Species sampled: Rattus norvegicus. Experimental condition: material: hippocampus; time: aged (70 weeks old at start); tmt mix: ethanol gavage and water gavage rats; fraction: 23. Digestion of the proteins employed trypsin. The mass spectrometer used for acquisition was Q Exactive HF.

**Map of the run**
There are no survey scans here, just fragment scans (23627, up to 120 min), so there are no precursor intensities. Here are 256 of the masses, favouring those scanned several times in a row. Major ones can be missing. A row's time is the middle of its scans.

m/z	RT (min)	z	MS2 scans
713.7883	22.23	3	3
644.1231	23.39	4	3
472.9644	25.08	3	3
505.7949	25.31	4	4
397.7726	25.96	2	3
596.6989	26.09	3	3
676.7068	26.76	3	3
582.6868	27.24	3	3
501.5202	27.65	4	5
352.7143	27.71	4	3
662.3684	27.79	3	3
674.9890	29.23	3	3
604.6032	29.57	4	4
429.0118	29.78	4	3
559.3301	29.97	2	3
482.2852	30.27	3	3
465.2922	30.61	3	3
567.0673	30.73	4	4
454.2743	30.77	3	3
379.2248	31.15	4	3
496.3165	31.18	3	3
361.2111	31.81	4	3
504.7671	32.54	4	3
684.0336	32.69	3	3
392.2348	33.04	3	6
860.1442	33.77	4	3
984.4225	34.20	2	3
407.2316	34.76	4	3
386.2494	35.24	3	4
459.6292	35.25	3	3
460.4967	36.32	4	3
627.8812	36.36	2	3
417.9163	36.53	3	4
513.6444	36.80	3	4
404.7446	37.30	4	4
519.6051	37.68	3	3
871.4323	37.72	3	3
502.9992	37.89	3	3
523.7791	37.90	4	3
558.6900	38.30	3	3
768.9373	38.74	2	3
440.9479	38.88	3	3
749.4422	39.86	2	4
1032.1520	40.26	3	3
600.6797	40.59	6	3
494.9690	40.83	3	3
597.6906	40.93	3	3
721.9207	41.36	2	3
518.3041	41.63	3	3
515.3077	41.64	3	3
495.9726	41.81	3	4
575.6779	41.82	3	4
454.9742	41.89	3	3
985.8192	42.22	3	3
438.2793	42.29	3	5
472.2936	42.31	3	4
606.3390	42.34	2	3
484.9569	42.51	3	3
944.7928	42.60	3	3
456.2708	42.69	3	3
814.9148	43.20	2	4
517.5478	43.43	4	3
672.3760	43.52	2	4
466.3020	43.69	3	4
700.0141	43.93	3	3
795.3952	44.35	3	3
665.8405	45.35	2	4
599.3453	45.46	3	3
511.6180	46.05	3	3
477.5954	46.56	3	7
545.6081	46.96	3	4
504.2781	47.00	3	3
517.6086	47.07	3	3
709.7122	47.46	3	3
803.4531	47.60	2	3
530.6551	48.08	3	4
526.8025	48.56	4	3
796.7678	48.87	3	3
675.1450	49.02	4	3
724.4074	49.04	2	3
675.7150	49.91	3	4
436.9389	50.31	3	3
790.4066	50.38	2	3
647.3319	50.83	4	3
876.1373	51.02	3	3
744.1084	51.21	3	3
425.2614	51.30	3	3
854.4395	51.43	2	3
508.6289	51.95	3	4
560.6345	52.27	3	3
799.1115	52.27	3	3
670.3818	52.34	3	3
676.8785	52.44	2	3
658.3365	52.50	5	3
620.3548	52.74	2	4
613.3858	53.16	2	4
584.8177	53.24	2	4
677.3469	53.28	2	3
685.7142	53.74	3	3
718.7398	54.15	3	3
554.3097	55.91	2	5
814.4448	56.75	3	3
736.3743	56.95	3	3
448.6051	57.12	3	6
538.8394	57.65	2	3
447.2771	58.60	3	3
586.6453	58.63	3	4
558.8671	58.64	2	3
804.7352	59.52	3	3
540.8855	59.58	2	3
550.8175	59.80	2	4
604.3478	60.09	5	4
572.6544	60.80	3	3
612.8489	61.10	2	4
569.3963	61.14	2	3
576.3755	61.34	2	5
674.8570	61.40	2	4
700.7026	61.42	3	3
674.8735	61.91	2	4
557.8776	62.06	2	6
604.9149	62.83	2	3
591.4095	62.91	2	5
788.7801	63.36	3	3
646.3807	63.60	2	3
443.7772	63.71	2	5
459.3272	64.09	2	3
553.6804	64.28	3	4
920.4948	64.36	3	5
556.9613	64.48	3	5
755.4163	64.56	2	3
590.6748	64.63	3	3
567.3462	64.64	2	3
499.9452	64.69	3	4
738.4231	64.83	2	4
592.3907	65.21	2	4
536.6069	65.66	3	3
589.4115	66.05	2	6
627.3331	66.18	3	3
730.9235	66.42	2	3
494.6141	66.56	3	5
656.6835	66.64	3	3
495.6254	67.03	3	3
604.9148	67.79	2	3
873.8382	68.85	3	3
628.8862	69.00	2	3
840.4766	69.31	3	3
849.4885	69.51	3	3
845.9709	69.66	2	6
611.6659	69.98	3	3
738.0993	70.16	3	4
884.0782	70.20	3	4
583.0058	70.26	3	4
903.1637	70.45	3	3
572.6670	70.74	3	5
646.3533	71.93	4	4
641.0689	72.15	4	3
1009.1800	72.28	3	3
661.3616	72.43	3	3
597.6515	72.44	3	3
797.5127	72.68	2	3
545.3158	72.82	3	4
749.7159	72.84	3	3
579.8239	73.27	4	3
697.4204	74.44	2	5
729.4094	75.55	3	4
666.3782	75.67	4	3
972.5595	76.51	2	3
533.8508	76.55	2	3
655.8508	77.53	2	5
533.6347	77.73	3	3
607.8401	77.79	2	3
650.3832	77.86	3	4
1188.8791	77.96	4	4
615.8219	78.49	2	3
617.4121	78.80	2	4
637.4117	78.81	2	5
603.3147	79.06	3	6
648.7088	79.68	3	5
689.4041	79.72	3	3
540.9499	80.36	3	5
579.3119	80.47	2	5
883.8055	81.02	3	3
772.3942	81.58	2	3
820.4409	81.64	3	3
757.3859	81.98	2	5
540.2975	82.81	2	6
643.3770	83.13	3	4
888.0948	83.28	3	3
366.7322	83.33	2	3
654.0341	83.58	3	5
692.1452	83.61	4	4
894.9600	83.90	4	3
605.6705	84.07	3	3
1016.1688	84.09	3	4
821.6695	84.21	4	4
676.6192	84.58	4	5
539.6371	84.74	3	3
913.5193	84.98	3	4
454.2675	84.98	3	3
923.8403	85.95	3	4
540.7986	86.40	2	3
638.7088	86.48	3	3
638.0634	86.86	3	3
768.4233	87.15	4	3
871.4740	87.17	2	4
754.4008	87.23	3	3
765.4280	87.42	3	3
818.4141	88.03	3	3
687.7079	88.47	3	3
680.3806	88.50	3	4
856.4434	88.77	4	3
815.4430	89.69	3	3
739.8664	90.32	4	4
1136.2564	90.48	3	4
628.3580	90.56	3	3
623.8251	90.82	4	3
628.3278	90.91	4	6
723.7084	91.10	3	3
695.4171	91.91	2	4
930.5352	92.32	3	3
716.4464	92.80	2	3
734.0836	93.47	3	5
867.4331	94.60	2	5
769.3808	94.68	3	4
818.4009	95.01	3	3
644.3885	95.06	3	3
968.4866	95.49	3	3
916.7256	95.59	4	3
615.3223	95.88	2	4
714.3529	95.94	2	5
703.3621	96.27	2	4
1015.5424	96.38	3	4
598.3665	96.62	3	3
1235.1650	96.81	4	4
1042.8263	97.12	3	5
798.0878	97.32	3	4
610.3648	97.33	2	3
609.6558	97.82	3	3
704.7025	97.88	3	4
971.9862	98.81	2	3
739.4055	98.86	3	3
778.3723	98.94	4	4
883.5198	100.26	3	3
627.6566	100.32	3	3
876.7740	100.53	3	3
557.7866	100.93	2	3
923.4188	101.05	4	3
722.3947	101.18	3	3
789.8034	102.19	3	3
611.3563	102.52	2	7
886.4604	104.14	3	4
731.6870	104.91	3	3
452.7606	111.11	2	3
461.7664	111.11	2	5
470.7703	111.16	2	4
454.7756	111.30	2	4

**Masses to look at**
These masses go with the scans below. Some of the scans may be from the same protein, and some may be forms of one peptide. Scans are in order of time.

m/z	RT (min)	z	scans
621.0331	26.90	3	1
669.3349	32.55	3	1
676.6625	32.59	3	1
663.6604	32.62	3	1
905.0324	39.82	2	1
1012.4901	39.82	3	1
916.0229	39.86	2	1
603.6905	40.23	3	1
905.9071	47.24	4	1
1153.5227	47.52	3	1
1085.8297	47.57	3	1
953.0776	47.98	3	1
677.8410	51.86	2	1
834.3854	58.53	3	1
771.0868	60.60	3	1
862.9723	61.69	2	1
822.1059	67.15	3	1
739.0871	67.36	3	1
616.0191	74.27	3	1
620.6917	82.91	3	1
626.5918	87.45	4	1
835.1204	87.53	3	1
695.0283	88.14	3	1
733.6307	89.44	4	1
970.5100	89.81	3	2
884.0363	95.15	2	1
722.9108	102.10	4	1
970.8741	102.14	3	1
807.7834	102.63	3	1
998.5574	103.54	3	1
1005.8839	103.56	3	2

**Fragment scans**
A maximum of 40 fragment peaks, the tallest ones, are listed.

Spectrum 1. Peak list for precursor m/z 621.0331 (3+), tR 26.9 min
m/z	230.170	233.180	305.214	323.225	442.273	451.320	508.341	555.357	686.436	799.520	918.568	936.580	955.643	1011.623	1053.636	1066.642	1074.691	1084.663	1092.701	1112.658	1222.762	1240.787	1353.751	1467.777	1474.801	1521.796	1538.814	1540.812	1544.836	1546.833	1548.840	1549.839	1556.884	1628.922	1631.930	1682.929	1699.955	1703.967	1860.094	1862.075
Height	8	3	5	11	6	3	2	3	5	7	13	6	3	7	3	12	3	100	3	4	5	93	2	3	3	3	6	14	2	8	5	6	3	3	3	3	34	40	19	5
Suggested sequence: (+304.21)-TQEK(+304.21)EEGK(+304.21) (90%)
Source protein: Caldesmon 1 (Cald1, A0A8I6GCL3)
Marked peaks: [(451.320, "y1+"), (508.341, "y2+"), (1353.751, "b6+"), (305.214, "intact tag")]

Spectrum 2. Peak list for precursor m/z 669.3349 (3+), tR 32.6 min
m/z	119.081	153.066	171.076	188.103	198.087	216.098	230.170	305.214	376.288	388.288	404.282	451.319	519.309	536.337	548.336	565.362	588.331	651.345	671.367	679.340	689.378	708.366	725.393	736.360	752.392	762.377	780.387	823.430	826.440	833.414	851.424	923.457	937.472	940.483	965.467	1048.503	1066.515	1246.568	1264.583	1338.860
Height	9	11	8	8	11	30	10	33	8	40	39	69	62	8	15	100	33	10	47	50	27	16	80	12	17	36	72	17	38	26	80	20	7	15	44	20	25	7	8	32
Suggested sequence: (+304.21)-VDC(+57.02)TANTNTC(+57.02)NK(+304.21) (99%)
Source protein: Protein disulfide-isomerase A3 (Pdia3, P11598)
Marked peaks: [(451.319, "y1+"), (565.362, "y2+"), (725.393, "y3+"), (826.440, "y4+"), (940.483, "y5+"), (404.282, "b1+"), (519.309, "b2+"), (679.340, "b3+"), (780.387, "b4+"), (851.424, "b5+"), (965.467, "b6+"), (1066.515, "b7+"), (548.336, "y2-NH3+"), (708.366, "y3-NH3+"), (923.457, "y5-NH3+"), (762.377, "b4-H2O+"), (833.414, "b5-H2O+"), (1048.503, "b7-H2O+"), (1264.583, "b9-NH3+"), (376.288, "a1+"), (651.345, "a3+"), (752.392, "a4+"), (823.430, "a5+"), (937.472, "a6+"), (188.103, "int. NT-CO"), (198.087, "int. NT-H2O"), (216.098, "int. NT"), (305.214, "intact tag")]

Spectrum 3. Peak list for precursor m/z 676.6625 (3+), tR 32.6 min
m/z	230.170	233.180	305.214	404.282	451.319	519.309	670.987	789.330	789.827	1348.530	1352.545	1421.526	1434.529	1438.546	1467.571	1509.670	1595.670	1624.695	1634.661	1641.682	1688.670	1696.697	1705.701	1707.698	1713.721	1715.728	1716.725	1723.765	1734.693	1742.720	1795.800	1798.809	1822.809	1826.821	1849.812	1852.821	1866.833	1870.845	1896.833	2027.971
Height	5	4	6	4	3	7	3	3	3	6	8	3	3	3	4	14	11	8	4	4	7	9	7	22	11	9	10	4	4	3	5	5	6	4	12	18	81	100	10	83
Suggested sequence: no peptide assigned

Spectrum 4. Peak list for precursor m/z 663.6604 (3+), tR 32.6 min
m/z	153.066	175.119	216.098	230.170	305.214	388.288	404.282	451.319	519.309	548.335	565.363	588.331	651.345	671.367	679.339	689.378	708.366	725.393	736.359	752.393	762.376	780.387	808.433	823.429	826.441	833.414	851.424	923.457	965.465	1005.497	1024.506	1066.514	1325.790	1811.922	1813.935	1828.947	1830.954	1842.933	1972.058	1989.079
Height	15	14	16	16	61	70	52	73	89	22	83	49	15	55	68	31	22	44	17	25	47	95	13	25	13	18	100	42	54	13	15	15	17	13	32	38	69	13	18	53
Against scan 2, this peptide measures about 17.02 Da lighter. The peaks in common include that scan's b4+, b5+, b6+, b7+, y1+, y2+, y3+ and y4+. Moved by the same mass: that scan's y5+ to 923.457.
Suggested sequence: (+304.21)-VDC(+57.02)TANTN(-17.03)TC(+57.02)NK(+304.21) (90%)
Source protein: Protein disulfide-isomerase A3 (Pdia3, P11598)
Marked peaks: [(451.319, "y1+"), (565.363, "y2+"), (725.393, "y3+"), (826.441, "y4+"), (923.457, "y5+"), (1024.506, "y6+"), (404.282, "b1+"), (519.309, "b2+"), (679.339, "b3+"), (780.387, "b4+"), (851.424, "b5+"), (965.465, "b6+"), (1066.514, "b7+"), (548.335, "y2-NH3+"), (708.366, "y3-NH3+"), (808.433, "y4-H2O+"), (762.376, "b4-H2O+"), (833.414, "b5-H2O+"), (651.345, "a3+"), (752.393, "a4+"), (823.429, "a5+"), (216.098, "int. NT"), (305.214, "intact tag")]

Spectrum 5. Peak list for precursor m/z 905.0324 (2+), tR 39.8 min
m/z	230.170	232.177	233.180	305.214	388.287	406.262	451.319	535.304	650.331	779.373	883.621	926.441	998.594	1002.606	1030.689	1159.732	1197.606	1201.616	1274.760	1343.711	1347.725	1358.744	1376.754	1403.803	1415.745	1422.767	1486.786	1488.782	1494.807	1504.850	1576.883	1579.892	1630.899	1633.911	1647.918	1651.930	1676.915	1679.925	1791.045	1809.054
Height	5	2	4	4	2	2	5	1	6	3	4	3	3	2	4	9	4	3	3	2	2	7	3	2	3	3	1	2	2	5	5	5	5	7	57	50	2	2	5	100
Suggested sequence: (+304.21)-TEDEFK(+304.21)K(+304.21) (90%)
Source protein: Protein disulfide-isomerase A3 (Pdia3, P11598)
Marked peaks: [(451.319, "y1+"), (883.621, "y2+"), (1030.689, "y3+"), (1159.732, "y4+"), (1274.760, "y5+"), (1403.803, "y6+"), (406.262, "b1+"), (535.304, "b2+"), (650.331, "b3+"), (779.373, "b4+"), (926.441, "b5+"), (1358.744, "b6+"), (1809.054, "precursor+"), (305.214, "intact tag")]

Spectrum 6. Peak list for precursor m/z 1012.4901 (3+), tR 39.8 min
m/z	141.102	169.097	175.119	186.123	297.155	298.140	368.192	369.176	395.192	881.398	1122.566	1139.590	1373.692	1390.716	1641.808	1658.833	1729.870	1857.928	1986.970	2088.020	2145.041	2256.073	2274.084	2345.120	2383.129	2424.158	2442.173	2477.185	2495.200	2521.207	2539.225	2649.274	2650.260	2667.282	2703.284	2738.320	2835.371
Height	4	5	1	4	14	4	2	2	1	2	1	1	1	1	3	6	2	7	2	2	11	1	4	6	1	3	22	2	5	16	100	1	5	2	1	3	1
Suggested sequence: (+42.01)-SAPAQPPAEGTEGAAPGGGPPGPPPNTTSNRR (99%)
Source protein: Vesicle-associated membrane protein 1 (Vamp1, Q63666)
Marked peaks: [(175.119, "y1+"), (1139.590, "y10+"), (1390.716, "y13+"), (1658.833, "y17+"), (1729.870, "y18+"), (1857.928, "y20+"), (1986.970, "y21+"), (2088.020, "y22+"), (2145.041, "y23+"), (2274.084, "y24+"), (2345.120, "y25+"), (2442.173, "y26+"), (2539.225, "y27+"), (2667.282, "y28+"), (2738.320, "y29+"), (2835.371, "y30+"), (298.140, "b3+"), (369.176, "b4+"), (1122.566, "y10-NH3+"), (1373.692, "y13-NH3+"), (1641.808, "y17-NH3+"), (2256.073, "y24-H2O+"), (2424.158, "y26-H2O+"), (2521.207, "y27-H2O+"), (2649.274, "y28-H2O+"), (2650.260, "y28-NH3+"), (141.102, "int. AP-CO"), (169.097, "int. AP"), (297.155, "int. PAQ"), (368.192, "int. APAQ"), (395.192, "int. PPAE")]

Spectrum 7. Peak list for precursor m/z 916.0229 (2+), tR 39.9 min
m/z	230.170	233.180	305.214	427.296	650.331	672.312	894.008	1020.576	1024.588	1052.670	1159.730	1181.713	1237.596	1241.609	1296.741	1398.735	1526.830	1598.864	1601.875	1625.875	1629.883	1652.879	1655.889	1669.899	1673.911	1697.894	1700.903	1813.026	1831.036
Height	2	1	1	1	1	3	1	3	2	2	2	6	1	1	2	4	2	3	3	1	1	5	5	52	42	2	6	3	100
Suggested sequence: (+304.21)-TEDEFK(+304.21)K(+304.21) with a sodium ion in place of a proton (+21.982 Da) (unlocalised) (40%) or none of these (60%)
Source protein: Protein disulfide-isomerase A3 (Pdia3, P11598), if the peptide is right
Marked peaks: [(1181.713, "y4+"), (1296.741, "y5+"), (650.331, "b3+"), (1831.036, "precursor+"), (305.214, "intact tag")]

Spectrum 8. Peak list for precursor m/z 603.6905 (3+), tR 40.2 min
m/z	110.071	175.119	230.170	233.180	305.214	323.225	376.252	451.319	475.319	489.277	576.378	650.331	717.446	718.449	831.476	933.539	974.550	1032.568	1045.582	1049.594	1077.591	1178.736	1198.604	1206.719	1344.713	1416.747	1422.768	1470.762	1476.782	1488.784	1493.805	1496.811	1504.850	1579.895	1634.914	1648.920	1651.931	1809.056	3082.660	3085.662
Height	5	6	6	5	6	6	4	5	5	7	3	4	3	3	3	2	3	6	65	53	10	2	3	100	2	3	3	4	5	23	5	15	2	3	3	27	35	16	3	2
Suggested sequence: (+304.21)-TEDEFK(+304.21)K(+304.21) (90%)
Source protein: Protein disulfide-isomerase A3 (Pdia3, P11598)
Marked peaks: [(451.319, "y1+"), (650.331, "b3+"), (1809.056, "precursor+"), (305.214, "intact tag")]

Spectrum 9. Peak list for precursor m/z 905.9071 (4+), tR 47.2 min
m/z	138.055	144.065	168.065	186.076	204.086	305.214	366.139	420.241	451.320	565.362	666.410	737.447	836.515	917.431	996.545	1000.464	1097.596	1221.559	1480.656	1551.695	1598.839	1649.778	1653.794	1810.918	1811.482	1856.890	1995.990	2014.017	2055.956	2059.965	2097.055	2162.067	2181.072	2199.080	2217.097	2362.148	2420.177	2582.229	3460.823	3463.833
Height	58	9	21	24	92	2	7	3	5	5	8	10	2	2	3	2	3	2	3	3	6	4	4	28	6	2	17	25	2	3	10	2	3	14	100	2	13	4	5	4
Suggested sequence: (+304.21)-DYGNYTC(+57.02)VATNK(+304.21) plus an N-glycan near 1607 Da; its composition is open (90%)
Source protein: Opioid-binding protein/cell adhesion molecule (Opcml, P32736)
Marked peaks: [(451.320, "y1+"), (565.362, "y2+"), (666.410, "y3+"), (737.447, "y4+"), (836.515, "y5+"), (996.545, "y6+"), (1097.596, "y7+"), (420.241, "b1+"), (917.431, "b5+"), (1000.464, "b6-H2O+"), (138.055, "HexNAc fragment oxonium"), (144.065, "HexNAc fragment oxonium"), (168.065, "HexNAc-2H2O oxonium"), (186.076, "HexNAc-H2O oxonium"), (204.086, "HexNAc oxonium"), (366.139, "HexHexNAc oxonium"), (2014.017, "Y0+"), (2217.097, "Y1+"), (2420.177, "Y2+"), (2582.229, "Y3+"), (305.214, "intact tag")]

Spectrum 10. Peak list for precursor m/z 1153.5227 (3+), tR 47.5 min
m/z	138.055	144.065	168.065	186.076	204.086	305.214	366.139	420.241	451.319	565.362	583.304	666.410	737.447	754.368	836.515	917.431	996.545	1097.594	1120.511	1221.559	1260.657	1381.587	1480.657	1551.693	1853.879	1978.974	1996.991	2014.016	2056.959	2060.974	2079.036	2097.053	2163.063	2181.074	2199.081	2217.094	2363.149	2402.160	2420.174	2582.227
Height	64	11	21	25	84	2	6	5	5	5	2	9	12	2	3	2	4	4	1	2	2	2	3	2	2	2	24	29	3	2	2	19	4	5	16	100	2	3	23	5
Suggested sequence: (+304.21)-DYGN(+1444.53)YTC(+57.02)VATNK(+304.21) (90%)
Source protein: Opioid-binding protein/cell adhesion molecule (Opcml, P32736)
Marked peaks: [(451.319, "y1+"), (565.362, "y2+"), (666.410, "y3+"), (737.447, "y4+"), (836.515, "y5+"), (996.545, "y6+"), (1097.594, "y7+"), (1260.657, "y8+"), (420.241, "b1+"), (583.304, "b2+"), (754.368, "b4+"), (917.431, "b5+"), (138.055, "HexNAc fragment oxonium"), (144.065, "HexNAc fragment oxonium"), (168.065, "HexNAc-2H2O oxonium"), (186.076, "HexNAc-H2O oxonium"), (204.086, "HexNAc oxonium"), (366.139, "HexHexNAc oxonium"), (2014.016, "Y0+"), (2217.094, "Y1+"), (2363.149, "Y1+Fuc+"), (2420.174, "Y2+"), (2582.227, "Y3+"), (305.214, "intact tag")]

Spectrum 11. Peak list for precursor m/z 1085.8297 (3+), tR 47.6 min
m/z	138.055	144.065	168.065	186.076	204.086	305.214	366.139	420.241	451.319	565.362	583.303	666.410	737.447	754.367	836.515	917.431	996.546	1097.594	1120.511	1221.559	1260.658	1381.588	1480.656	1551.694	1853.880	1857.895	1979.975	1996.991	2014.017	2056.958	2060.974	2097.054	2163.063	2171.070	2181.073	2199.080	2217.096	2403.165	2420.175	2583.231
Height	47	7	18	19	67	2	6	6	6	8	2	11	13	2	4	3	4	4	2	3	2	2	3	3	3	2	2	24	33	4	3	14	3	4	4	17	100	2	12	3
Suggested sequence: (+304.21)-DYGN(+1241.45)YTC(+57.02)VATNK(+304.21) (90%)
Source protein: Opioid-binding protein/cell adhesion molecule (Opcml, P32736)
Marked peaks: [(451.319, "y1+"), (565.362, "y2+"), (666.410, "y3+"), (737.447, "y4+"), (836.515, "y5+"), (996.546, "y6+"), (1097.594, "y7+"), (1260.658, "y8+"), (420.241, "b1+"), (583.303, "b2+"), (754.367, "b4+"), (917.431, "b5+"), (138.055, "HexNAc fragment oxonium"), (144.065, "HexNAc fragment oxonium"), (168.065, "HexNAc-2H2O oxonium"), (186.076, "HexNAc-H2O oxonium"), (204.086, "HexNAc oxonium"), (366.139, "HexHexNAc oxonium"), (2014.017, "Y0+"), (2217.096, "Y1+"), (2420.175, "Y2+"), (305.214, "intact tag")]

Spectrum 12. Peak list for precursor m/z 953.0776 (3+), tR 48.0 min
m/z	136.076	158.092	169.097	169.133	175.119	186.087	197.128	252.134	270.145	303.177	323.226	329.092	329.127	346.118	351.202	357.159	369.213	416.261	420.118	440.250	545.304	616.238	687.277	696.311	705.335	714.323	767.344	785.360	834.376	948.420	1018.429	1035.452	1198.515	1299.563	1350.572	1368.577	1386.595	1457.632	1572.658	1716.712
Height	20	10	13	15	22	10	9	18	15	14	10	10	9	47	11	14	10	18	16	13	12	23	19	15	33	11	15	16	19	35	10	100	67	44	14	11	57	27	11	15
Suggested sequence: NAC(+57.02)PATVAPVC(+57.02)GSDASTYSNEC(+57.02)ELQR (99%)
Source protein: Agrin (Agrn, P25304)
Marked peaks: [(175.119, "y1+"), (303.177, "y2+"), (416.261, "y3+"), (545.304, "y4+"), (705.335, "y5+"), (834.376, "y6+"), (948.420, "y7+"), (1035.452, "y8+"), (1299.563, "y10+"), (1386.595, "y11+"), (1457.632, "y12+"), (1572.658, "y13+"), (1716.712, "y15+"), (186.087, "b2+"), (346.118, "b3+"), (714.323, "b7+"), (785.360, "b8+"), (1018.429, "y8-NH3+"), (1368.577, "y11-H2O+"), (329.092, "b3-NH3+"), (696.311, "b7-H2O+"), (767.344, "b8-H2O+"), (158.092, "a2+"), (169.097, "int. PA"), (169.133, "int. PV-CO"), (197.128, "int. PV"), (252.134, "int. PAT-H2O"), (270.145, "int. PAT"), (329.127, "int. AC(+57.02)P"), (357.159, "int. PVC(+57.02)"), (369.213, "int. PATV"), (420.118, "int. C(+57.02)GSD"), (440.250, "int. PATVA"), (616.238, "int. PVC(+57.02)GSD"), (136.076, "imm Y")]

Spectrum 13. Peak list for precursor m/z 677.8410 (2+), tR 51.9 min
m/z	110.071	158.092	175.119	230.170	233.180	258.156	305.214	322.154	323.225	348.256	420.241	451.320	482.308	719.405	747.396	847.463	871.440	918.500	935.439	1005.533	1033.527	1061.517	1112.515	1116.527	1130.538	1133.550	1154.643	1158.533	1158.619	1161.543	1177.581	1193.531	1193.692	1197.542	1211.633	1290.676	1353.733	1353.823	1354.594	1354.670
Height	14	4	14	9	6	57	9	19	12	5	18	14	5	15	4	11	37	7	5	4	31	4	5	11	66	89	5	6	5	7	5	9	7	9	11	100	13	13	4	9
Suggested sequence: (+304.21)-DWLQADM(+15.99)R (99%)
Source protein: Solute carrier family 12 member 2 (Slc12a2, E9PTX9)
Marked peaks: [(175.119, "y1+"), (322.154, "y2+"), (935.439, "y7+"), (420.241, "b1+"), (719.405, "b3+"), (847.463, "b4+"), (918.500, "b5+"), (1033.527, "b6+"), (158.092, "y1-NH3+"), (258.156, "y2-CH4SO+"), (871.440, "y7-CH4SO+"), (1005.533, "a6+"), (1354.670, "precursor+"), (305.214, "intact tag")]

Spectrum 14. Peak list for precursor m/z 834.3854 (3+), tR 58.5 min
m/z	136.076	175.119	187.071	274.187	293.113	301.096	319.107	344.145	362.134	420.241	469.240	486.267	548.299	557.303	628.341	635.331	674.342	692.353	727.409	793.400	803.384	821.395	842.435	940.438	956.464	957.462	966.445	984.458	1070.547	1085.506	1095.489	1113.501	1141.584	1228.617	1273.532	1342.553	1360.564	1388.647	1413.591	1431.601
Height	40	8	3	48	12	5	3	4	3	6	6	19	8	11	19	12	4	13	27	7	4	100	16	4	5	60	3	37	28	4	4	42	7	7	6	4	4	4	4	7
Suggested sequence: (+304.21)-DQSGEYEC(+57.02)SALN(+0.98)DVAAPDVR (99%)
Source protein: Opioid-binding protein/cell adhesion molecule (Opcml, P32736)
Marked peaks: [(175.119, "y1+"), (274.187, "y2+"), (486.267, "y4+"), (557.303, "y5+"), (628.341, "y6+"), (727.409, "y7+"), (842.435, "y8+"), (957.462, "y9+"), (1070.547, "y10+"), (1141.584, "y11+"), (1228.617, "y12+"), (1388.647, "y13+"), (420.241, "b1+"), (548.299, "b2+"), (635.331, "b3+"), (692.353, "b4+"), (821.395, "b5+"), (984.458, "b6+"), (1113.501, "b7+"), (1273.532, "b8+"), (1360.564, "b9+"), (1431.601, "b10+"), (469.240, "y4-NH3+"), (940.438, "y9-NH3+"), (674.342, "b4-H2O+"), (803.384, "b5-H2O+"), (966.445, "b6-H2O+"), (1095.489, "b7-H2O+"), (1342.553, "b9-H2O+"), (1413.591, "b10-H2O+"), (793.400, "a5+"), (956.464, "a6+"), (1085.506, "a7+"), (187.071, "int. GE"), (293.113, "int. EY"), (301.096, "int. C(+57.02)SA-H2O"), (319.107, "int. C(+57.02)SA"), (344.145, "int. LN(+0.98)D"), (136.076, "imm Y")]

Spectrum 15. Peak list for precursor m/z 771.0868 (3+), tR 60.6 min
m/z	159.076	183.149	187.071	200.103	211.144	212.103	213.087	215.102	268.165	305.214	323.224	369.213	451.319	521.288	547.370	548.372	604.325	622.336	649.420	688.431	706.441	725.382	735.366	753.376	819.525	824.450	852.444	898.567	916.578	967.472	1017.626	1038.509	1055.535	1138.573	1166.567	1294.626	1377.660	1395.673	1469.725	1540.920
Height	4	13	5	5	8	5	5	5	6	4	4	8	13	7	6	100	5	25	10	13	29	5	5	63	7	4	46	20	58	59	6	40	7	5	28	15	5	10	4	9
Suggested sequence: (+304.21)-SETMVN(+0.98)AQQTPLGTPK(+304.21) (99%)
Source protein: Paralemmin-1 (Palm, Q920Q0)
Marked peaks: [(451.319, "y1+"), (548.372, "y2+"), (649.420, "y3+"), (706.441, "y4+"), (819.525, "y5+"), (916.578, "y6+"), (1017.626, "y7+"), (521.288, "b2+"), (622.336, "b3+"), (753.376, "b4+"), (852.444, "b5+"), (967.472, "b6+"), (1038.509, "b7+"), (1166.567, "b8+"), (1294.626, "b9+"), (1395.673, "b10+"), (688.431, "y4-H2O+"), (898.567, "y6-H2O+"), (604.325, "b3-H2O+"), (735.366, "b4-H2O+"), (1377.660, "b10-H2O+"), (725.382, "a4+"), (824.450, "a5+"), (1138.573, "a8+"), (159.076, "int. GT"), (183.149, "int. PL-CO"), (187.071, "int. N(+0.98)A"), (200.103, "int. AQ"), (211.144, "int. PL"), (215.102, "int. VN(+0.98)"), (268.165, "int. PLG"), (369.213, "int. TPLG"), (305.214, "intact tag")]

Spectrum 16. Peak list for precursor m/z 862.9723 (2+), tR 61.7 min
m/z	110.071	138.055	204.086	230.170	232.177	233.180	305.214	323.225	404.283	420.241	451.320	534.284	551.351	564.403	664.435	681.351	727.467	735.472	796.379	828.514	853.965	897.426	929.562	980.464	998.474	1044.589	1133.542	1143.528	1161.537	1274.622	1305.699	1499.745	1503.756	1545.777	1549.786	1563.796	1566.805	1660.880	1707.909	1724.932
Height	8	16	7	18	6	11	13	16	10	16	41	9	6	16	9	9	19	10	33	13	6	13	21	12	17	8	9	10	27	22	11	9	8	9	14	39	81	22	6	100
Suggested sequence: (+304.21)-DNFDTTYIK(+304.21) (99%)
Source protein: Sterile alpha motif domain containing 9 like (Samd9l, A0A8I6AKY8)
Marked peaks: [(451.320, "y1+"), (564.403, "y2+"), (727.467, "y3+"), (828.514, "y4+"), (929.562, "y5+"), (1044.589, "y6+"), (1305.699, "y8+"), (420.241, "b1+"), (534.284, "b2+"), (681.351, "b3+"), (796.379, "b4+"), (897.426, "b5+"), (998.474, "b6+"), (1161.537, "b7+"), (1274.622, "b8+"), (980.464, "b6-H2O+"), (1143.528, "b7-H2O+"), (1133.542, "a7+"), (853.965, "precursor-H2O++"), (1724.932, "precursor+"), (305.214, "intact tag")]

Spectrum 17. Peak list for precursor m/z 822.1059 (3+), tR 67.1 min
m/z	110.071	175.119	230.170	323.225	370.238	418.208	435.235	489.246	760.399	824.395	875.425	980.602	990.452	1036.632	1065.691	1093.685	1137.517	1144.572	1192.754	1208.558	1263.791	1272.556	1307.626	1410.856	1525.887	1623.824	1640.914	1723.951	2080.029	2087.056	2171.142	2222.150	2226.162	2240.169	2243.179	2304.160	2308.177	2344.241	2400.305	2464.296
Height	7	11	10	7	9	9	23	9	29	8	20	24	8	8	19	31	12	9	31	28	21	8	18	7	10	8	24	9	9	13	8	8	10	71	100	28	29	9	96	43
Suggested sequence: (+304.21)-K(+304.21)ENIVAFDDM(+15.99)IEPYR (99%)
Source protein: Solute carrier family 12 member 2 (Slc12a2, E9PTX9)
Marked peaks: [(175.119, "y1+"), (435.235, "y3+"), (824.395, "y6+"), (1272.556, "y10+"), (980.602, "b3+"), (1093.685, "b4+"), (1192.754, "b5+"), (1263.791, "b6+"), (1410.856, "b7+"), (1525.887, "b8+"), (1640.914, "b9+"), (418.208, "y3-NH3+"), (760.399, "y6-CH4SO+"), (875.425, "y7-CH4SO+"), (990.452, "y8-CH4SO+"), (1137.517, "y9-CH4SO+"), (1208.558, "y10-CH4SO+"), (1307.626, "y11-CH4SO+"), (1723.951, "b10-CH4SO+"), (1065.691, "a4+"), (2464.296, "precursor+")]

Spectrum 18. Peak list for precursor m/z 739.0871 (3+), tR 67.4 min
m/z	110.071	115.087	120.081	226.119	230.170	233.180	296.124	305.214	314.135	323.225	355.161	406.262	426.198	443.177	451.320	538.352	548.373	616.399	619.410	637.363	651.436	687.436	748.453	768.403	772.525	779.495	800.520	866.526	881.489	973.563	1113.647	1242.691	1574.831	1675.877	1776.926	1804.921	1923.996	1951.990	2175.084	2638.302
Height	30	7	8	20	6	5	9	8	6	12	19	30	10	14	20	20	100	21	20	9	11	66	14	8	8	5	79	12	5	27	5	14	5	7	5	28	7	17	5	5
Suggested sequence: (+304.21)-TPLALPSEEPQEAPK(+304.21) (99%)
Source protein: peptidylprolyl isomerase (Fkbp15, A0A8I6A7U0)
Marked peaks: [(451.320, "y1+"), (548.373, "y2+"), (619.410, "y3+"), (748.453, "y4+"), (973.563, "y6+"), (406.262, "b1+"), (616.399, "b3+"), (687.436, "b4+"), (800.520, "b5+"), (1113.647, "b8+"), (1242.691, "b9+"), (772.525, "a5+"), (226.119, "int. PQ"), (296.124, "int. PSE-H2O"), (314.135, "int. PSE"), (355.161, "int. EPQ"), (426.198, "int. PQEA"), (443.177, "int. PSEE"), (305.214, "intact tag")]

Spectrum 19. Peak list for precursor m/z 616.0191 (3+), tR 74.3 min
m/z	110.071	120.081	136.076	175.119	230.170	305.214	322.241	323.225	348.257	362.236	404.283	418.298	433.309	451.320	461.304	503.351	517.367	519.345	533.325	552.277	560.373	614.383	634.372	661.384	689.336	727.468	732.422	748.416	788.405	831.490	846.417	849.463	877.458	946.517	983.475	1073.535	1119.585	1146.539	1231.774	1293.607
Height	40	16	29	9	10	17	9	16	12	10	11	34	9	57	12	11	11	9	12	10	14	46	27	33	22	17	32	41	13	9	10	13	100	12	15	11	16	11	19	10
Suggested sequence: (+304.21)-ITDNELELYK(+304.21) (99%)
Source protein: Solute carrier family 12 member 2 (Slc12a2, E9PTX9)
Marked peaks: [(451.320, "y1+"), (614.383, "y2+"), (727.468, "y3+"), (418.298, "b1+"), (519.345, "b2+"), (634.372, "b3+"), (748.416, "b4+"), (877.458, "b5+"), (1119.585, "b7+"), (433.309, "y1-H2O+"), (849.463, "a5+"), (136.076, "imm Y"), (305.214, "intact tag")]

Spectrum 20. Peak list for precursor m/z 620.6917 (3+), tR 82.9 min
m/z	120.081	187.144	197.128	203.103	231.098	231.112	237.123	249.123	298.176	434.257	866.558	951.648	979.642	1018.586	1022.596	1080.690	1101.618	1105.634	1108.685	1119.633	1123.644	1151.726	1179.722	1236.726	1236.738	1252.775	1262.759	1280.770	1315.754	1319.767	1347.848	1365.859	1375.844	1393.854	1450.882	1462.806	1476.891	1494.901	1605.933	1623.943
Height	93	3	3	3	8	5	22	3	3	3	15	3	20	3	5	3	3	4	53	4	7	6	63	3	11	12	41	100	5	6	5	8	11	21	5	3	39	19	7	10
Suggested sequence: (+304.21)-EK(+304.21)LEATITEFA (99%)
Source protein: Thioredoxin (Txn, P11232)
Marked peaks: [(237.123, "y2+"), (434.257, "b1+"), (866.558, "b2+"), (979.642, "b3+"), (1108.685, "b4+"), (1179.722, "b5+"), (1280.770, "b6+"), (1393.854, "b7+"), (1494.901, "b8+"), (1623.943, "b9+"), (1262.759, "b6-H2O+"), (1375.844, "b7-H2O+"), (1476.891, "b8-H2O+"), (1605.933, "b9-H2O+"), (951.648, "a3+"), (1080.690, "a4+"), (1151.726, "a5+"), (1252.775, "a6+"), (1365.859, "a7+"), (203.103, "int. TE-CO"), (231.098, "int. TE"), (120.081, "imm F")]

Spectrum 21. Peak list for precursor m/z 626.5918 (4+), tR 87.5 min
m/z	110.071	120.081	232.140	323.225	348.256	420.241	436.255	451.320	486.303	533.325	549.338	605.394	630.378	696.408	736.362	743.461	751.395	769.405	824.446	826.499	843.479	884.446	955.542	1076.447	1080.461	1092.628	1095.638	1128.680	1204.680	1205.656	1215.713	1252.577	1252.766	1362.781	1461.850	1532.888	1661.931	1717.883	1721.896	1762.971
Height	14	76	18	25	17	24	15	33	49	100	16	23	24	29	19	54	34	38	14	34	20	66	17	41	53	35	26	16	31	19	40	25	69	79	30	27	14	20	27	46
Suggested sequence: (+304.21)-MLFFVQNDPPHQFFK(+304.21) (90%)
Source protein: KIAA0319 like (Kiaa0319l, A0A8I6APE1)
Marked peaks: [(451.320, "y1+"), (1204.680, "y7+"), (436.255, "b1+"), (549.338, "b2+"), (696.408, "b3+"), (843.479, "b4+"), (110.071, "imm H"), (120.081, "imm F")]

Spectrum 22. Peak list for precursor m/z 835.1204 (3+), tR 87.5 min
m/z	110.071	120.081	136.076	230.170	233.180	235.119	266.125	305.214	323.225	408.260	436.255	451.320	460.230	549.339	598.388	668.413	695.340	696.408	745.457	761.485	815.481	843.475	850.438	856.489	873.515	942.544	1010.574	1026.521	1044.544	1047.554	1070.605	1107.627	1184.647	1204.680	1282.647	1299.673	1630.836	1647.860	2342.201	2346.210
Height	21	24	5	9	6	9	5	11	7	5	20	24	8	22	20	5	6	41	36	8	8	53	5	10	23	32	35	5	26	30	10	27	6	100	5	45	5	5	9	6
Same neutral mass as scan 21, at another charge and at about the same time. Shared peaks include that scan's b1+, b2+, b3+, b4+, y1+ and y7+.
Suggested sequence: (+304.21)-MLFFVQNDPPHQFFK(+304.21) (99%)
Source protein: KIAA0319 like (Kiaa0319l, A0A8I6APE1)
Marked peaks: [(451.320, "y1+"), (598.388, "y2+"), (745.457, "y3+"), (873.515, "y4+"), (1010.574, "y5+"), (1107.627, "y6+"), (1204.680, "y7+"), (436.255, "b1+"), (549.339, "b2+"), (696.408, "b3+"), (843.475, "b4+"), (942.544, "b5+"), (1070.605, "b6+"), (1184.647, "b7+"), (1299.673, "b8+"), (1630.836, "b11+"), (856.489, "y4-NH3+"), (1282.647, "b8-NH3+"), (408.260, "a1+"), (668.413, "a3+"), (815.481, "a4+"), (235.119, "int. PH"), (266.125, "int. HQ"), (460.230, "int. PPHQ"), (110.071, "imm H"), (120.081, "imm F"), (305.214, "intact tag")]

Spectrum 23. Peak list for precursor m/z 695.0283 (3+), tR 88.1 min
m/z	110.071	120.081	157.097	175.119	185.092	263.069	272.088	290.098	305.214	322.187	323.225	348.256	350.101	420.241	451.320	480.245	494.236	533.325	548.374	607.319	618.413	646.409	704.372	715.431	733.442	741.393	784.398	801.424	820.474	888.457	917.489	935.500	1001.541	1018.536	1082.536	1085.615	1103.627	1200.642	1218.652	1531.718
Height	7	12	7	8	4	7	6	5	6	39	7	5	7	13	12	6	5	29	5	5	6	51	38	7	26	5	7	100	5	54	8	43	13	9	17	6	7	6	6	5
Suggested sequence: (+304.21)-DLLSSDM(+15.99)ISPPLGDFR (99%)
Source protein: Cdc42 effector protein 2 (Cdc42ep2, Q5PQP4)
Marked peaks: [(175.119, "y1+"), (322.187, "y2+"), (494.236, "y4+"), (607.319, "y5+"), (704.372, "y6+"), (801.424, "y7+"), (888.457, "y8+"), (1001.541, "y9+"), (420.241, "b1+"), (533.325, "b2+"), (646.409, "b3+"), (733.442, "b4+"), (820.474, "b5+"), (935.500, "b6+"), (1082.536, "b7+"), (784.398, "y7-NH3+"), (715.431, "b4-H2O+"), (917.489, "b6-H2O+"), (1018.536, "b7-CH4SO+"), (1218.652, "b9-CH4SO+"), (618.413, "a3+"), (157.097, "int. SP-CO"), (185.092, "int. SP"), (263.069, "int. DM(+15.99)"), (272.088, "int. SSD-H2O"), (290.098, "int. SSD"), (350.101, "int. SDM(+15.99)"), (480.245, "int. PPLGD"), (120.081, "imm F"), (305.214, "intact tag")]

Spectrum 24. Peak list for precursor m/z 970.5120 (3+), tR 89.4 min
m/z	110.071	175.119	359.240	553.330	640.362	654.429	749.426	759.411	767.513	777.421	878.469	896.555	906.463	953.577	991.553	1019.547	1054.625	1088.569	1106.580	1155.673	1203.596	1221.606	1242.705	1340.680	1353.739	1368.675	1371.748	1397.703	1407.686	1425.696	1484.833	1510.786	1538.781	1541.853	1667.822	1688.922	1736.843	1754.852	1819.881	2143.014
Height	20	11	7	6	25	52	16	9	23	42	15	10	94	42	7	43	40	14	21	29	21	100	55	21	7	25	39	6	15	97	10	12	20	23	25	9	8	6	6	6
Suggested sequence: (+304.21)-TFSHELSDFGLESTTGEIPVVAIR (99%)
Source protein: Protein disulfide-isomerase A3 (Pdia3, P11598)
Marked peaks: [(175.119, "y1+"), (359.240, "y3+"), (654.429, "y6+"), (767.513, "y7+"), (896.555, "y8+"), (953.577, "y9+"), (1054.625, "y10+"), (1155.673, "y11+"), (1242.705, "y12+"), (1371.748, "y13+"), (1484.833, "y14+"), (1541.853, "y15+"), (1688.922, "y16+"), (553.330, "b2+"), (640.362, "b3+"), (777.421, "b4+"), (906.463, "b5+"), (1019.547, "b6+"), (1106.580, "b7+"), (1221.606, "b8+"), (1368.675, "b9+"), (1425.696, "b10+"), (1538.781, "b11+"), (1667.822, "b12+"), (1754.852, "b13+"), (2143.014, "b17+"), (1353.739, "y13-H2O+"), (759.411, "b4-H2O+"), (1088.569, "b7-H2O+"), (1203.596, "b8-H2O+"), (1407.686, "b10-H2O+"), (1736.843, "b13-H2O+"), (749.426, "a4+"), (878.469, "a5+"), (991.553, "a6+"), (1340.680, "a9+"), (1397.703, "a10+"), (1510.786, "a11+"), (110.071, "imm H")]

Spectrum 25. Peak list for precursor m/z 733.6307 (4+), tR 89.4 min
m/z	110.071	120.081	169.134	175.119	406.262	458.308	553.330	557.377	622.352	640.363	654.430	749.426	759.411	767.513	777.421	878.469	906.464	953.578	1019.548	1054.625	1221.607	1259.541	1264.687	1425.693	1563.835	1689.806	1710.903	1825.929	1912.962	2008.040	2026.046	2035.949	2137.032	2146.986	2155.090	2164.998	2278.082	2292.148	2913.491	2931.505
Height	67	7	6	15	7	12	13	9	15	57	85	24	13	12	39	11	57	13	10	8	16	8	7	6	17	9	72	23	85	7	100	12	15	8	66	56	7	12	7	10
Relative to scan 24, the neutral mass is about 21.98 Da heavier. Recurring here: scan 24's b6+, b8+, b10+, y1+, y6+, y7+, y9+ and y10+. Shifted by that mass: scan 24's b12+ to 1689.806, b17+ to 2164.998, y15+ to 1563.835, y16+ to 1710.903.
Suggested sequence: (+304.21)-TFSHELSDFGLESTTGEIPVVAIR + a sodium ion in place of a proton (+21.982 Da) (site open) (90%)
Source protein: Protein disulfide-isomerase A3 (Pdia3, P11598)
Marked peaks: [(175.119, "y1+"), (458.308, "y4+"), (557.377, "y5+"), (654.430, "y6+"), (767.513, "y7+"), (953.578, "y9+"), (1054.625, "y10+"), (1563.835, "y15+"), (1710.903, "y16+"), (1825.929, "y17+"), (1912.962, "y18+"), (2026.046, "y19+"), (2155.090, "y20+"), (2292.148, "y21+"), (406.262, "b1+"), (553.330, "b2+"), (640.363, "b3+"), (777.421, "b4+"), (906.464, "b5+"), (1019.548, "b6+"), (1221.607, "b8+"), (1425.693, "b10+"), (1689.806, "b12+"), (2035.949, "b16+"), (2164.998, "b17+"), (2278.082, "b18+"), (2008.040, "y19-H2O+"), (622.352, "b3-H2O+"), (759.411, "b4-H2O+"), (2146.986, "b17-H2O+"), (749.426, "a4+"), (878.469, "a5+"), (2931.505, "precursor+"), (110.071, "imm H"), (120.081, "imm F")]

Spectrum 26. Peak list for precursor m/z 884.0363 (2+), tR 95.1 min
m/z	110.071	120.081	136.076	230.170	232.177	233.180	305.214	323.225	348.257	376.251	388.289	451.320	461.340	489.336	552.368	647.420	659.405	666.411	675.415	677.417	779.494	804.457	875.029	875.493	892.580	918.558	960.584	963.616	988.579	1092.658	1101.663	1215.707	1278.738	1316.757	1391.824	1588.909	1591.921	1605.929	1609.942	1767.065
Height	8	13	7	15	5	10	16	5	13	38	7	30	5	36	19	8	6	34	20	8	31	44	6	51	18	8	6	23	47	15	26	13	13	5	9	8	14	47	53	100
Suggested sequence: (+304.21)-ALWEALLNTK(+304.21) (99%)
Source protein: Sec1 family domain containing 2 (Scfd2, Q5U2R9)
Marked peaks: [(451.320, "y1+"), (552.368, "y2+"), (666.411, "y3+"), (779.494, "y4+"), (892.580, "y5+"), (963.616, "y6+"), (1092.658, "y7+"), (1278.738, "y8+"), (1391.824, "y9+"), (376.251, "b1+"), (489.336, "b2+"), (675.415, "b3+"), (804.457, "b4+"), (875.493, "b5+"), (988.579, "b6+"), (1101.663, "b7+"), (1215.707, "b8+"), (1316.757, "b9+"), (348.257, "a1+"), (461.340, "a2+"), (647.420, "a3+"), (960.584, "a6+"), (875.029, "precursor-H2O++"), (1767.065, "precursor+"), (305.214, "intact tag")]

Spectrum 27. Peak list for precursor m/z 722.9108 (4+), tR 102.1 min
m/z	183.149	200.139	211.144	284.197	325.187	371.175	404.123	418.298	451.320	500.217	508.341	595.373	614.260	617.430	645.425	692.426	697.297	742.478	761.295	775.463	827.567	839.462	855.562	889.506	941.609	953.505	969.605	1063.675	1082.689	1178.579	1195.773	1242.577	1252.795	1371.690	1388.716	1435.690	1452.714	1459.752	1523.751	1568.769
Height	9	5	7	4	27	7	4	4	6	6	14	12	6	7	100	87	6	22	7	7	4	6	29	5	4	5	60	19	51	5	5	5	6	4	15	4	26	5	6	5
Suggested sequence: (+304.21)-LNLPINIIGLAPLC(+57.02)ENM(+15.99)PSGK(+304.21) (99%)
Source protein: Cytosol aminopeptidase (Lap3, Q68FS4)
Marked peaks: [(451.320, "y1+"), (508.341, "y2+"), (595.373, "y3+"), (692.426, "y4+"), (839.462, "y5+"), (953.505, "y6+"), (1242.577, "y8+"), (1452.714, "y10+"), (1523.751, "y11+"), (418.298, "b1+"), (645.425, "b3+"), (742.478, "b4+"), (855.562, "b5+"), (969.605, "b6+"), (1082.689, "b7+"), (1195.773, "b8+"), (1252.795, "b9+"), (775.463, "y5-CH4SO+"), (889.506, "y6-CH4SO+"), (1178.579, "y8-CH4SO+"), (1388.716, "y10-CH4SO+"), (1435.690, "y10-NH3+"), (1459.752, "y11-CH4SO+"), (617.430, "a3+"), (827.567, "a5+"), (941.609, "a6+"), (183.149, "int. LP-CO"), (211.144, "int. LP"), (284.197, "int. IIG"), (325.187, "int. NLP"), (371.175, "int. PLC(+57.02)"), (404.123, "int. C(+57.02)EN"), (500.217, "int. PLC(+57.02)E"), (614.260, "int. PLC(+57.02)EN"), (761.295, "int. PLC(+57.02)ENM(+15.99)")]

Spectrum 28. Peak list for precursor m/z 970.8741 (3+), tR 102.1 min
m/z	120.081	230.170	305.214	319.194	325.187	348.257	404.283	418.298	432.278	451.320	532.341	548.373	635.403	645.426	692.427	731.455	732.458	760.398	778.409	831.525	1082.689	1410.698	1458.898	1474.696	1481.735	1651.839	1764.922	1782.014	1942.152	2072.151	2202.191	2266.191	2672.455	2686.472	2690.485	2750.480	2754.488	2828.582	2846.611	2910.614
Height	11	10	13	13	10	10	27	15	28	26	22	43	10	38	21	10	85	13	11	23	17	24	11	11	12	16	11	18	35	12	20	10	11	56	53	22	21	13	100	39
Suggested sequence: (+304.21)-LNLPINIIGLAPLC(+57.02)ENM(+15.99)PSGK(+304.21) with a sodium ion in place of a proton (+21.982 Da); the site is not settled (40%) or none of these (60%)
Source protein: Cytosol aminopeptidase (Lap3, Q68FS4), if the peptide is right
Marked peaks: [(451.320, "y1+"), (692.427, "y4+"), (1474.696, "y10+"), (2266.191, "y18+"), (418.298, "b1+"), (532.341, "b2+"), (645.426, "b3+"), (1082.689, "b7+"), (2072.151, "b16+"), (1410.698, "y10-CH4SO+"), (1481.735, "y11-CH4SO+"), (1651.839, "y13-CH4SO+"), (1764.922, "y14-CH4SO+"), (2202.191, "y18-CH4SO+"), (2910.614, "precursor+"), (325.187, "int. NLP"), (305.214, "intact tag")]

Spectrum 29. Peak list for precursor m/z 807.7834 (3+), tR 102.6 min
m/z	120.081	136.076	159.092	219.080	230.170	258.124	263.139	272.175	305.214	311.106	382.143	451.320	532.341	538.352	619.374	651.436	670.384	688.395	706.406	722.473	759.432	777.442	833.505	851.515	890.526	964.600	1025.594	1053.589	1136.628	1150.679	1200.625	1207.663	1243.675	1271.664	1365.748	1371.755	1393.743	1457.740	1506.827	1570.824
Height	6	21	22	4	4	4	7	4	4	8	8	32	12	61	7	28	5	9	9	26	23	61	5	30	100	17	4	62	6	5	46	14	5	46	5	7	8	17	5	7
Suggested sequence: (+304.21)-GAVSSALYM(+15.99)AWLEALSK(+304.21) (99%)
Source protein: Solute carrier family 12 member 2 (Slc12a2, E9PTX9)
Marked peaks: [(451.320, "y1+"), (538.352, "y2+"), (651.436, "y3+"), (722.473, "y4+"), (851.515, "y5+"), (964.600, "y6+"), (1150.679, "y7+"), (532.341, "b3+"), (619.374, "b4+"), (706.406, "b5+"), (777.442, "b6+"), (890.526, "b7+"), (1053.589, "b8+"), (1200.625, "b9+"), (1271.664, "b10+"), (1457.740, "b11+"), (1570.824, "b12+"), (833.505, "y5-H2O+"), (688.395, "b5-H2O+"), (759.432, "b6-H2O+"), (1136.628, "b9-CH4SO+"), (1207.663, "b10-CH4SO+"), (1393.743, "b11-CH4SO+"), (1506.827, "b12-CH4SO+"), (1025.594, "a8+"), (1243.675, "a10+"), (219.080, "int. M(+15.99)A"), (258.124, "int. AW"), (311.106, "int. YM(+15.99)"), (382.143, "int. YM(+15.99)A"), (136.076, "imm Y"), (159.092, "imm W"), (305.214, "intact tag")]

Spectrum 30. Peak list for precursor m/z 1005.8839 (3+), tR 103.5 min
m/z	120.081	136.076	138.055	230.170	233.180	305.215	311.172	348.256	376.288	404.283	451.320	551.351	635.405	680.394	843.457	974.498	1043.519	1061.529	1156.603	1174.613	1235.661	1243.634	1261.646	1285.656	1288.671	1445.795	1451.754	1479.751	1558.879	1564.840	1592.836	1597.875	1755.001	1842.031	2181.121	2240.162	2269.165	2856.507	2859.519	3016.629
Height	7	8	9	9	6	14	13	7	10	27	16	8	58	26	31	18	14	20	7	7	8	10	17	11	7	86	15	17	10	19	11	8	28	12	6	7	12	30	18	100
Suggested sequence: unknown

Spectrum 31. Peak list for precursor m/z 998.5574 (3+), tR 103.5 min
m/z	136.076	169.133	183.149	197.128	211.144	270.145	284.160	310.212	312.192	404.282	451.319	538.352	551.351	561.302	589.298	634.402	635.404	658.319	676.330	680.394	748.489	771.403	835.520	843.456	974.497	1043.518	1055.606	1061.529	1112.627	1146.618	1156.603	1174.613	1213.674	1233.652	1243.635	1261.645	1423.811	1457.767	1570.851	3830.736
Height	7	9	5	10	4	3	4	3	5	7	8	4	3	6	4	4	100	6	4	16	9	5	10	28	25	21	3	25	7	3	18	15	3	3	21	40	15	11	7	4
Suggested sequence: (+304.21)-VFEYMSLSPVIPLTGGYSIPSK(+304.21) (99%)
Source protein: Mitochondrial potassium channel ATP-binding subunit (Abcb8, Q5RKI8)
Marked peaks: [(451.319, "y1+"), (538.352, "y2+"), (635.404, "y3+"), (748.489, "y4+"), (835.520, "y5+"), (1055.606, "y7+"), (1112.627, "y8+"), (1213.674, "y9+"), (1423.811, "y11+"), (404.282, "b1+"), (551.351, "b2+"), (680.394, "b3+"), (843.456, "b4+"), (974.497, "b5+"), (1061.529, "b6+"), (1174.613, "b7+"), (1261.645, "b8+"), (1457.767, "b10+"), (1570.851, "b11+"), (1043.518, "b6-H2O+"), (1156.603, "b7-H2O+"), (1243.635, "b8-H2O+"), (1146.618, "a7+"), (1233.652, "a8+"), (169.133, "int. PV-CO"), (183.149, "int. IP-CO"), (197.128, "int. PV"), (211.144, "int. IP"), (284.160, "int. SPV"), (310.212, "int. PVI"), (312.192, "int. PLT"), (589.298, "int. PLTGGY"), (136.076, "imm Y")]

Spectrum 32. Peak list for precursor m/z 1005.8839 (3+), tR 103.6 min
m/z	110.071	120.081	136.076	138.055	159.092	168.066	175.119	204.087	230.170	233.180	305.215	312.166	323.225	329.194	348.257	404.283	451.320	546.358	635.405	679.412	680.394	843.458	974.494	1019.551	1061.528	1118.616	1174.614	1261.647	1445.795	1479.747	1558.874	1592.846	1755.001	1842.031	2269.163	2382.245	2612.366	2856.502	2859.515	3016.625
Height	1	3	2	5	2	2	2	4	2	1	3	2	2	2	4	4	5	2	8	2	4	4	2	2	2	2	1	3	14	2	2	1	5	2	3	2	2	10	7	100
Suggested sequence: no peptide assigned

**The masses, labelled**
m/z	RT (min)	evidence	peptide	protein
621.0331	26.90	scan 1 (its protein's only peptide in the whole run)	(+304.21)-TQEK(+304.21)EEGK(+304.21)	Cald1 (rests on one peptide)
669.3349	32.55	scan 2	(+304.21)-VDC(+57.02)TANTNTC(+57.02)NK(+304.21)	Pdia3
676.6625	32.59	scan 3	unlabelled	-
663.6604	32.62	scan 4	(+304.21)-VDC(+57.02)TANTN(-17.03)TC(+57.02)NK(+304.21)	Pdia3
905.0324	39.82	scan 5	(+304.21)-TEDEFK(+304.21)K(+304.21)	Pdia3
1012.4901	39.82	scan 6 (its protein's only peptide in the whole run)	(+42.01)-SAPAQPPAEGTEGAAPGGGPPGPPPNTTSNRR	Vamp1 (rests on one peptide)
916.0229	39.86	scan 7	(+304.21)-TEDEFK(+304.21)K(+304.21), carrying a sodium ion in place of a proton (+21.982 Da) at an undetermined site (only a guess)	Pdia3, if the peptide is right
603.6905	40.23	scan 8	(+304.21)-TEDEFK(+304.21)K(+304.21)	Pdia3
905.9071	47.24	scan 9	(+304.21)-DYGNYTC(+57.02)VATNK(+304.21) plus an N-glycan near 1607 Da; its composition is open	Opcml
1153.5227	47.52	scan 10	(+304.21)-DYGN(+1444.53)YTC(+57.02)VATNK(+304.21)	Opcml
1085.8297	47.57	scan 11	(+304.21)-DYGN(+1241.45)YTC(+57.02)VATNK(+304.21)	Opcml
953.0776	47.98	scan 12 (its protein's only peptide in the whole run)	NAC(+57.02)PATVAPVC(+57.02)GSDASTYSNEC(+57.02)ELQR	Agrn (rests on one peptide)
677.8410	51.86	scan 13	(+304.21)-DWLQADM(+15.99)R	Slc12a2
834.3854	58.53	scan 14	(+304.21)-DQSGEYEC(+57.02)SALN(+0.98)DVAAPDVR	Opcml
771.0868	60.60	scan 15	(+304.21)-SETMVN(+0.98)AQQTPLGTPK(+304.21)	Palm
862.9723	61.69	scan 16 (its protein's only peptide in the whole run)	(+304.21)-DNFDTTYIK(+304.21)	Samd9l (rests on one peptide)
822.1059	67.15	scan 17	(+304.21)-K(+304.21)ENIVAFDDM(+15.99)IEPYR	Slc12a2
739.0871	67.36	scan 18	(+304.21)-TPLALPSEEPQEAPK(+304.21)	Fkbp15
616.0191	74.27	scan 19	(+304.21)-ITDNELELYK(+304.21)	Slc12a2
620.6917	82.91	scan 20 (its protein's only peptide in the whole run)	(+304.21)-EK(+304.21)LEATITEFA	Txn (rests on one peptide)
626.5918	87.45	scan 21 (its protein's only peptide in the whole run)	(+304.21)-MLFFVQNDPPHQFFK(+304.21)	KIAA0319 like (A0A8I6APE1) (rests on one peptide)
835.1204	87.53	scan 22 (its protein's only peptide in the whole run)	(+304.21)-MLFFVQNDPPHQFFK(+304.21)	KIAA0319 like (A0A8I6APE1) (rests on one peptide)
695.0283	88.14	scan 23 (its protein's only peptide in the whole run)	(+304.21)-DLLSSDM(+15.99)ISPPLGDFR	Cdc42ep2 (rests on one peptide)
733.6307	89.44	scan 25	(+304.21)-TFSHELSDFGLESTTGEIPVVAIR + a sodium ion in place of a proton (+21.982 Da) (site open)	Pdia3
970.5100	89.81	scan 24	(+304.21)-TFSHELSDFGLESTTGEIPVVAIR	Pdia3
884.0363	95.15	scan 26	(+304.21)-ALWEALLNTK(+304.21)	Scfd2
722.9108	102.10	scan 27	(+304.21)-LNLPINIIGLAPLC(+57.02)ENM(+15.99)PSGK(+304.21)	Lap3
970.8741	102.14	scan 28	(+304.21)-LNLPINIIGLAPLC(+57.02)ENM(+15.99)PSGK(+304.21), carrying a sodium ion in place of a proton (+21.982 Da) at an undetermined site (only a guess)	Lap3, if the peptide is right
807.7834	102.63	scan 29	(+304.21)-GAVSSALYM(+15.99)AWLEALSK(+304.21)	Slc12a2
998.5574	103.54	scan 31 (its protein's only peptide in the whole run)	(+304.21)-VFEYMSLSPVIPLTGGYSIPSK(+304.21)	Abcb8 (rests on one peptide)
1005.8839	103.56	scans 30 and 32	unlabelled	-

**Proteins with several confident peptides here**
- Scans 2, 4, 5, 8, 24 and 25: 3 peptides of Protein disulfide-isomerase A3 (Pdia3, P11598). These scans cover residues 83-94, 141-147 and 306-329 of its 505 residues. Scan 7 may belong here too.
- Scans 9, 10, 11 and 14: 2 peptides of Opioid-binding protein/cell adhesion molecule (Opcml, P32736). These scans cover residues 195-214 and 290-301 of its 345 residues.
- Scans 13, 17, 19 and 29: 4 peptides of Solute carrier family 12 member 2 (Slc12a2, E9PTX9). These scans cover residues 882-889, 1089-1103, 1125-1134 and 1167-1183 of its 1203 residues.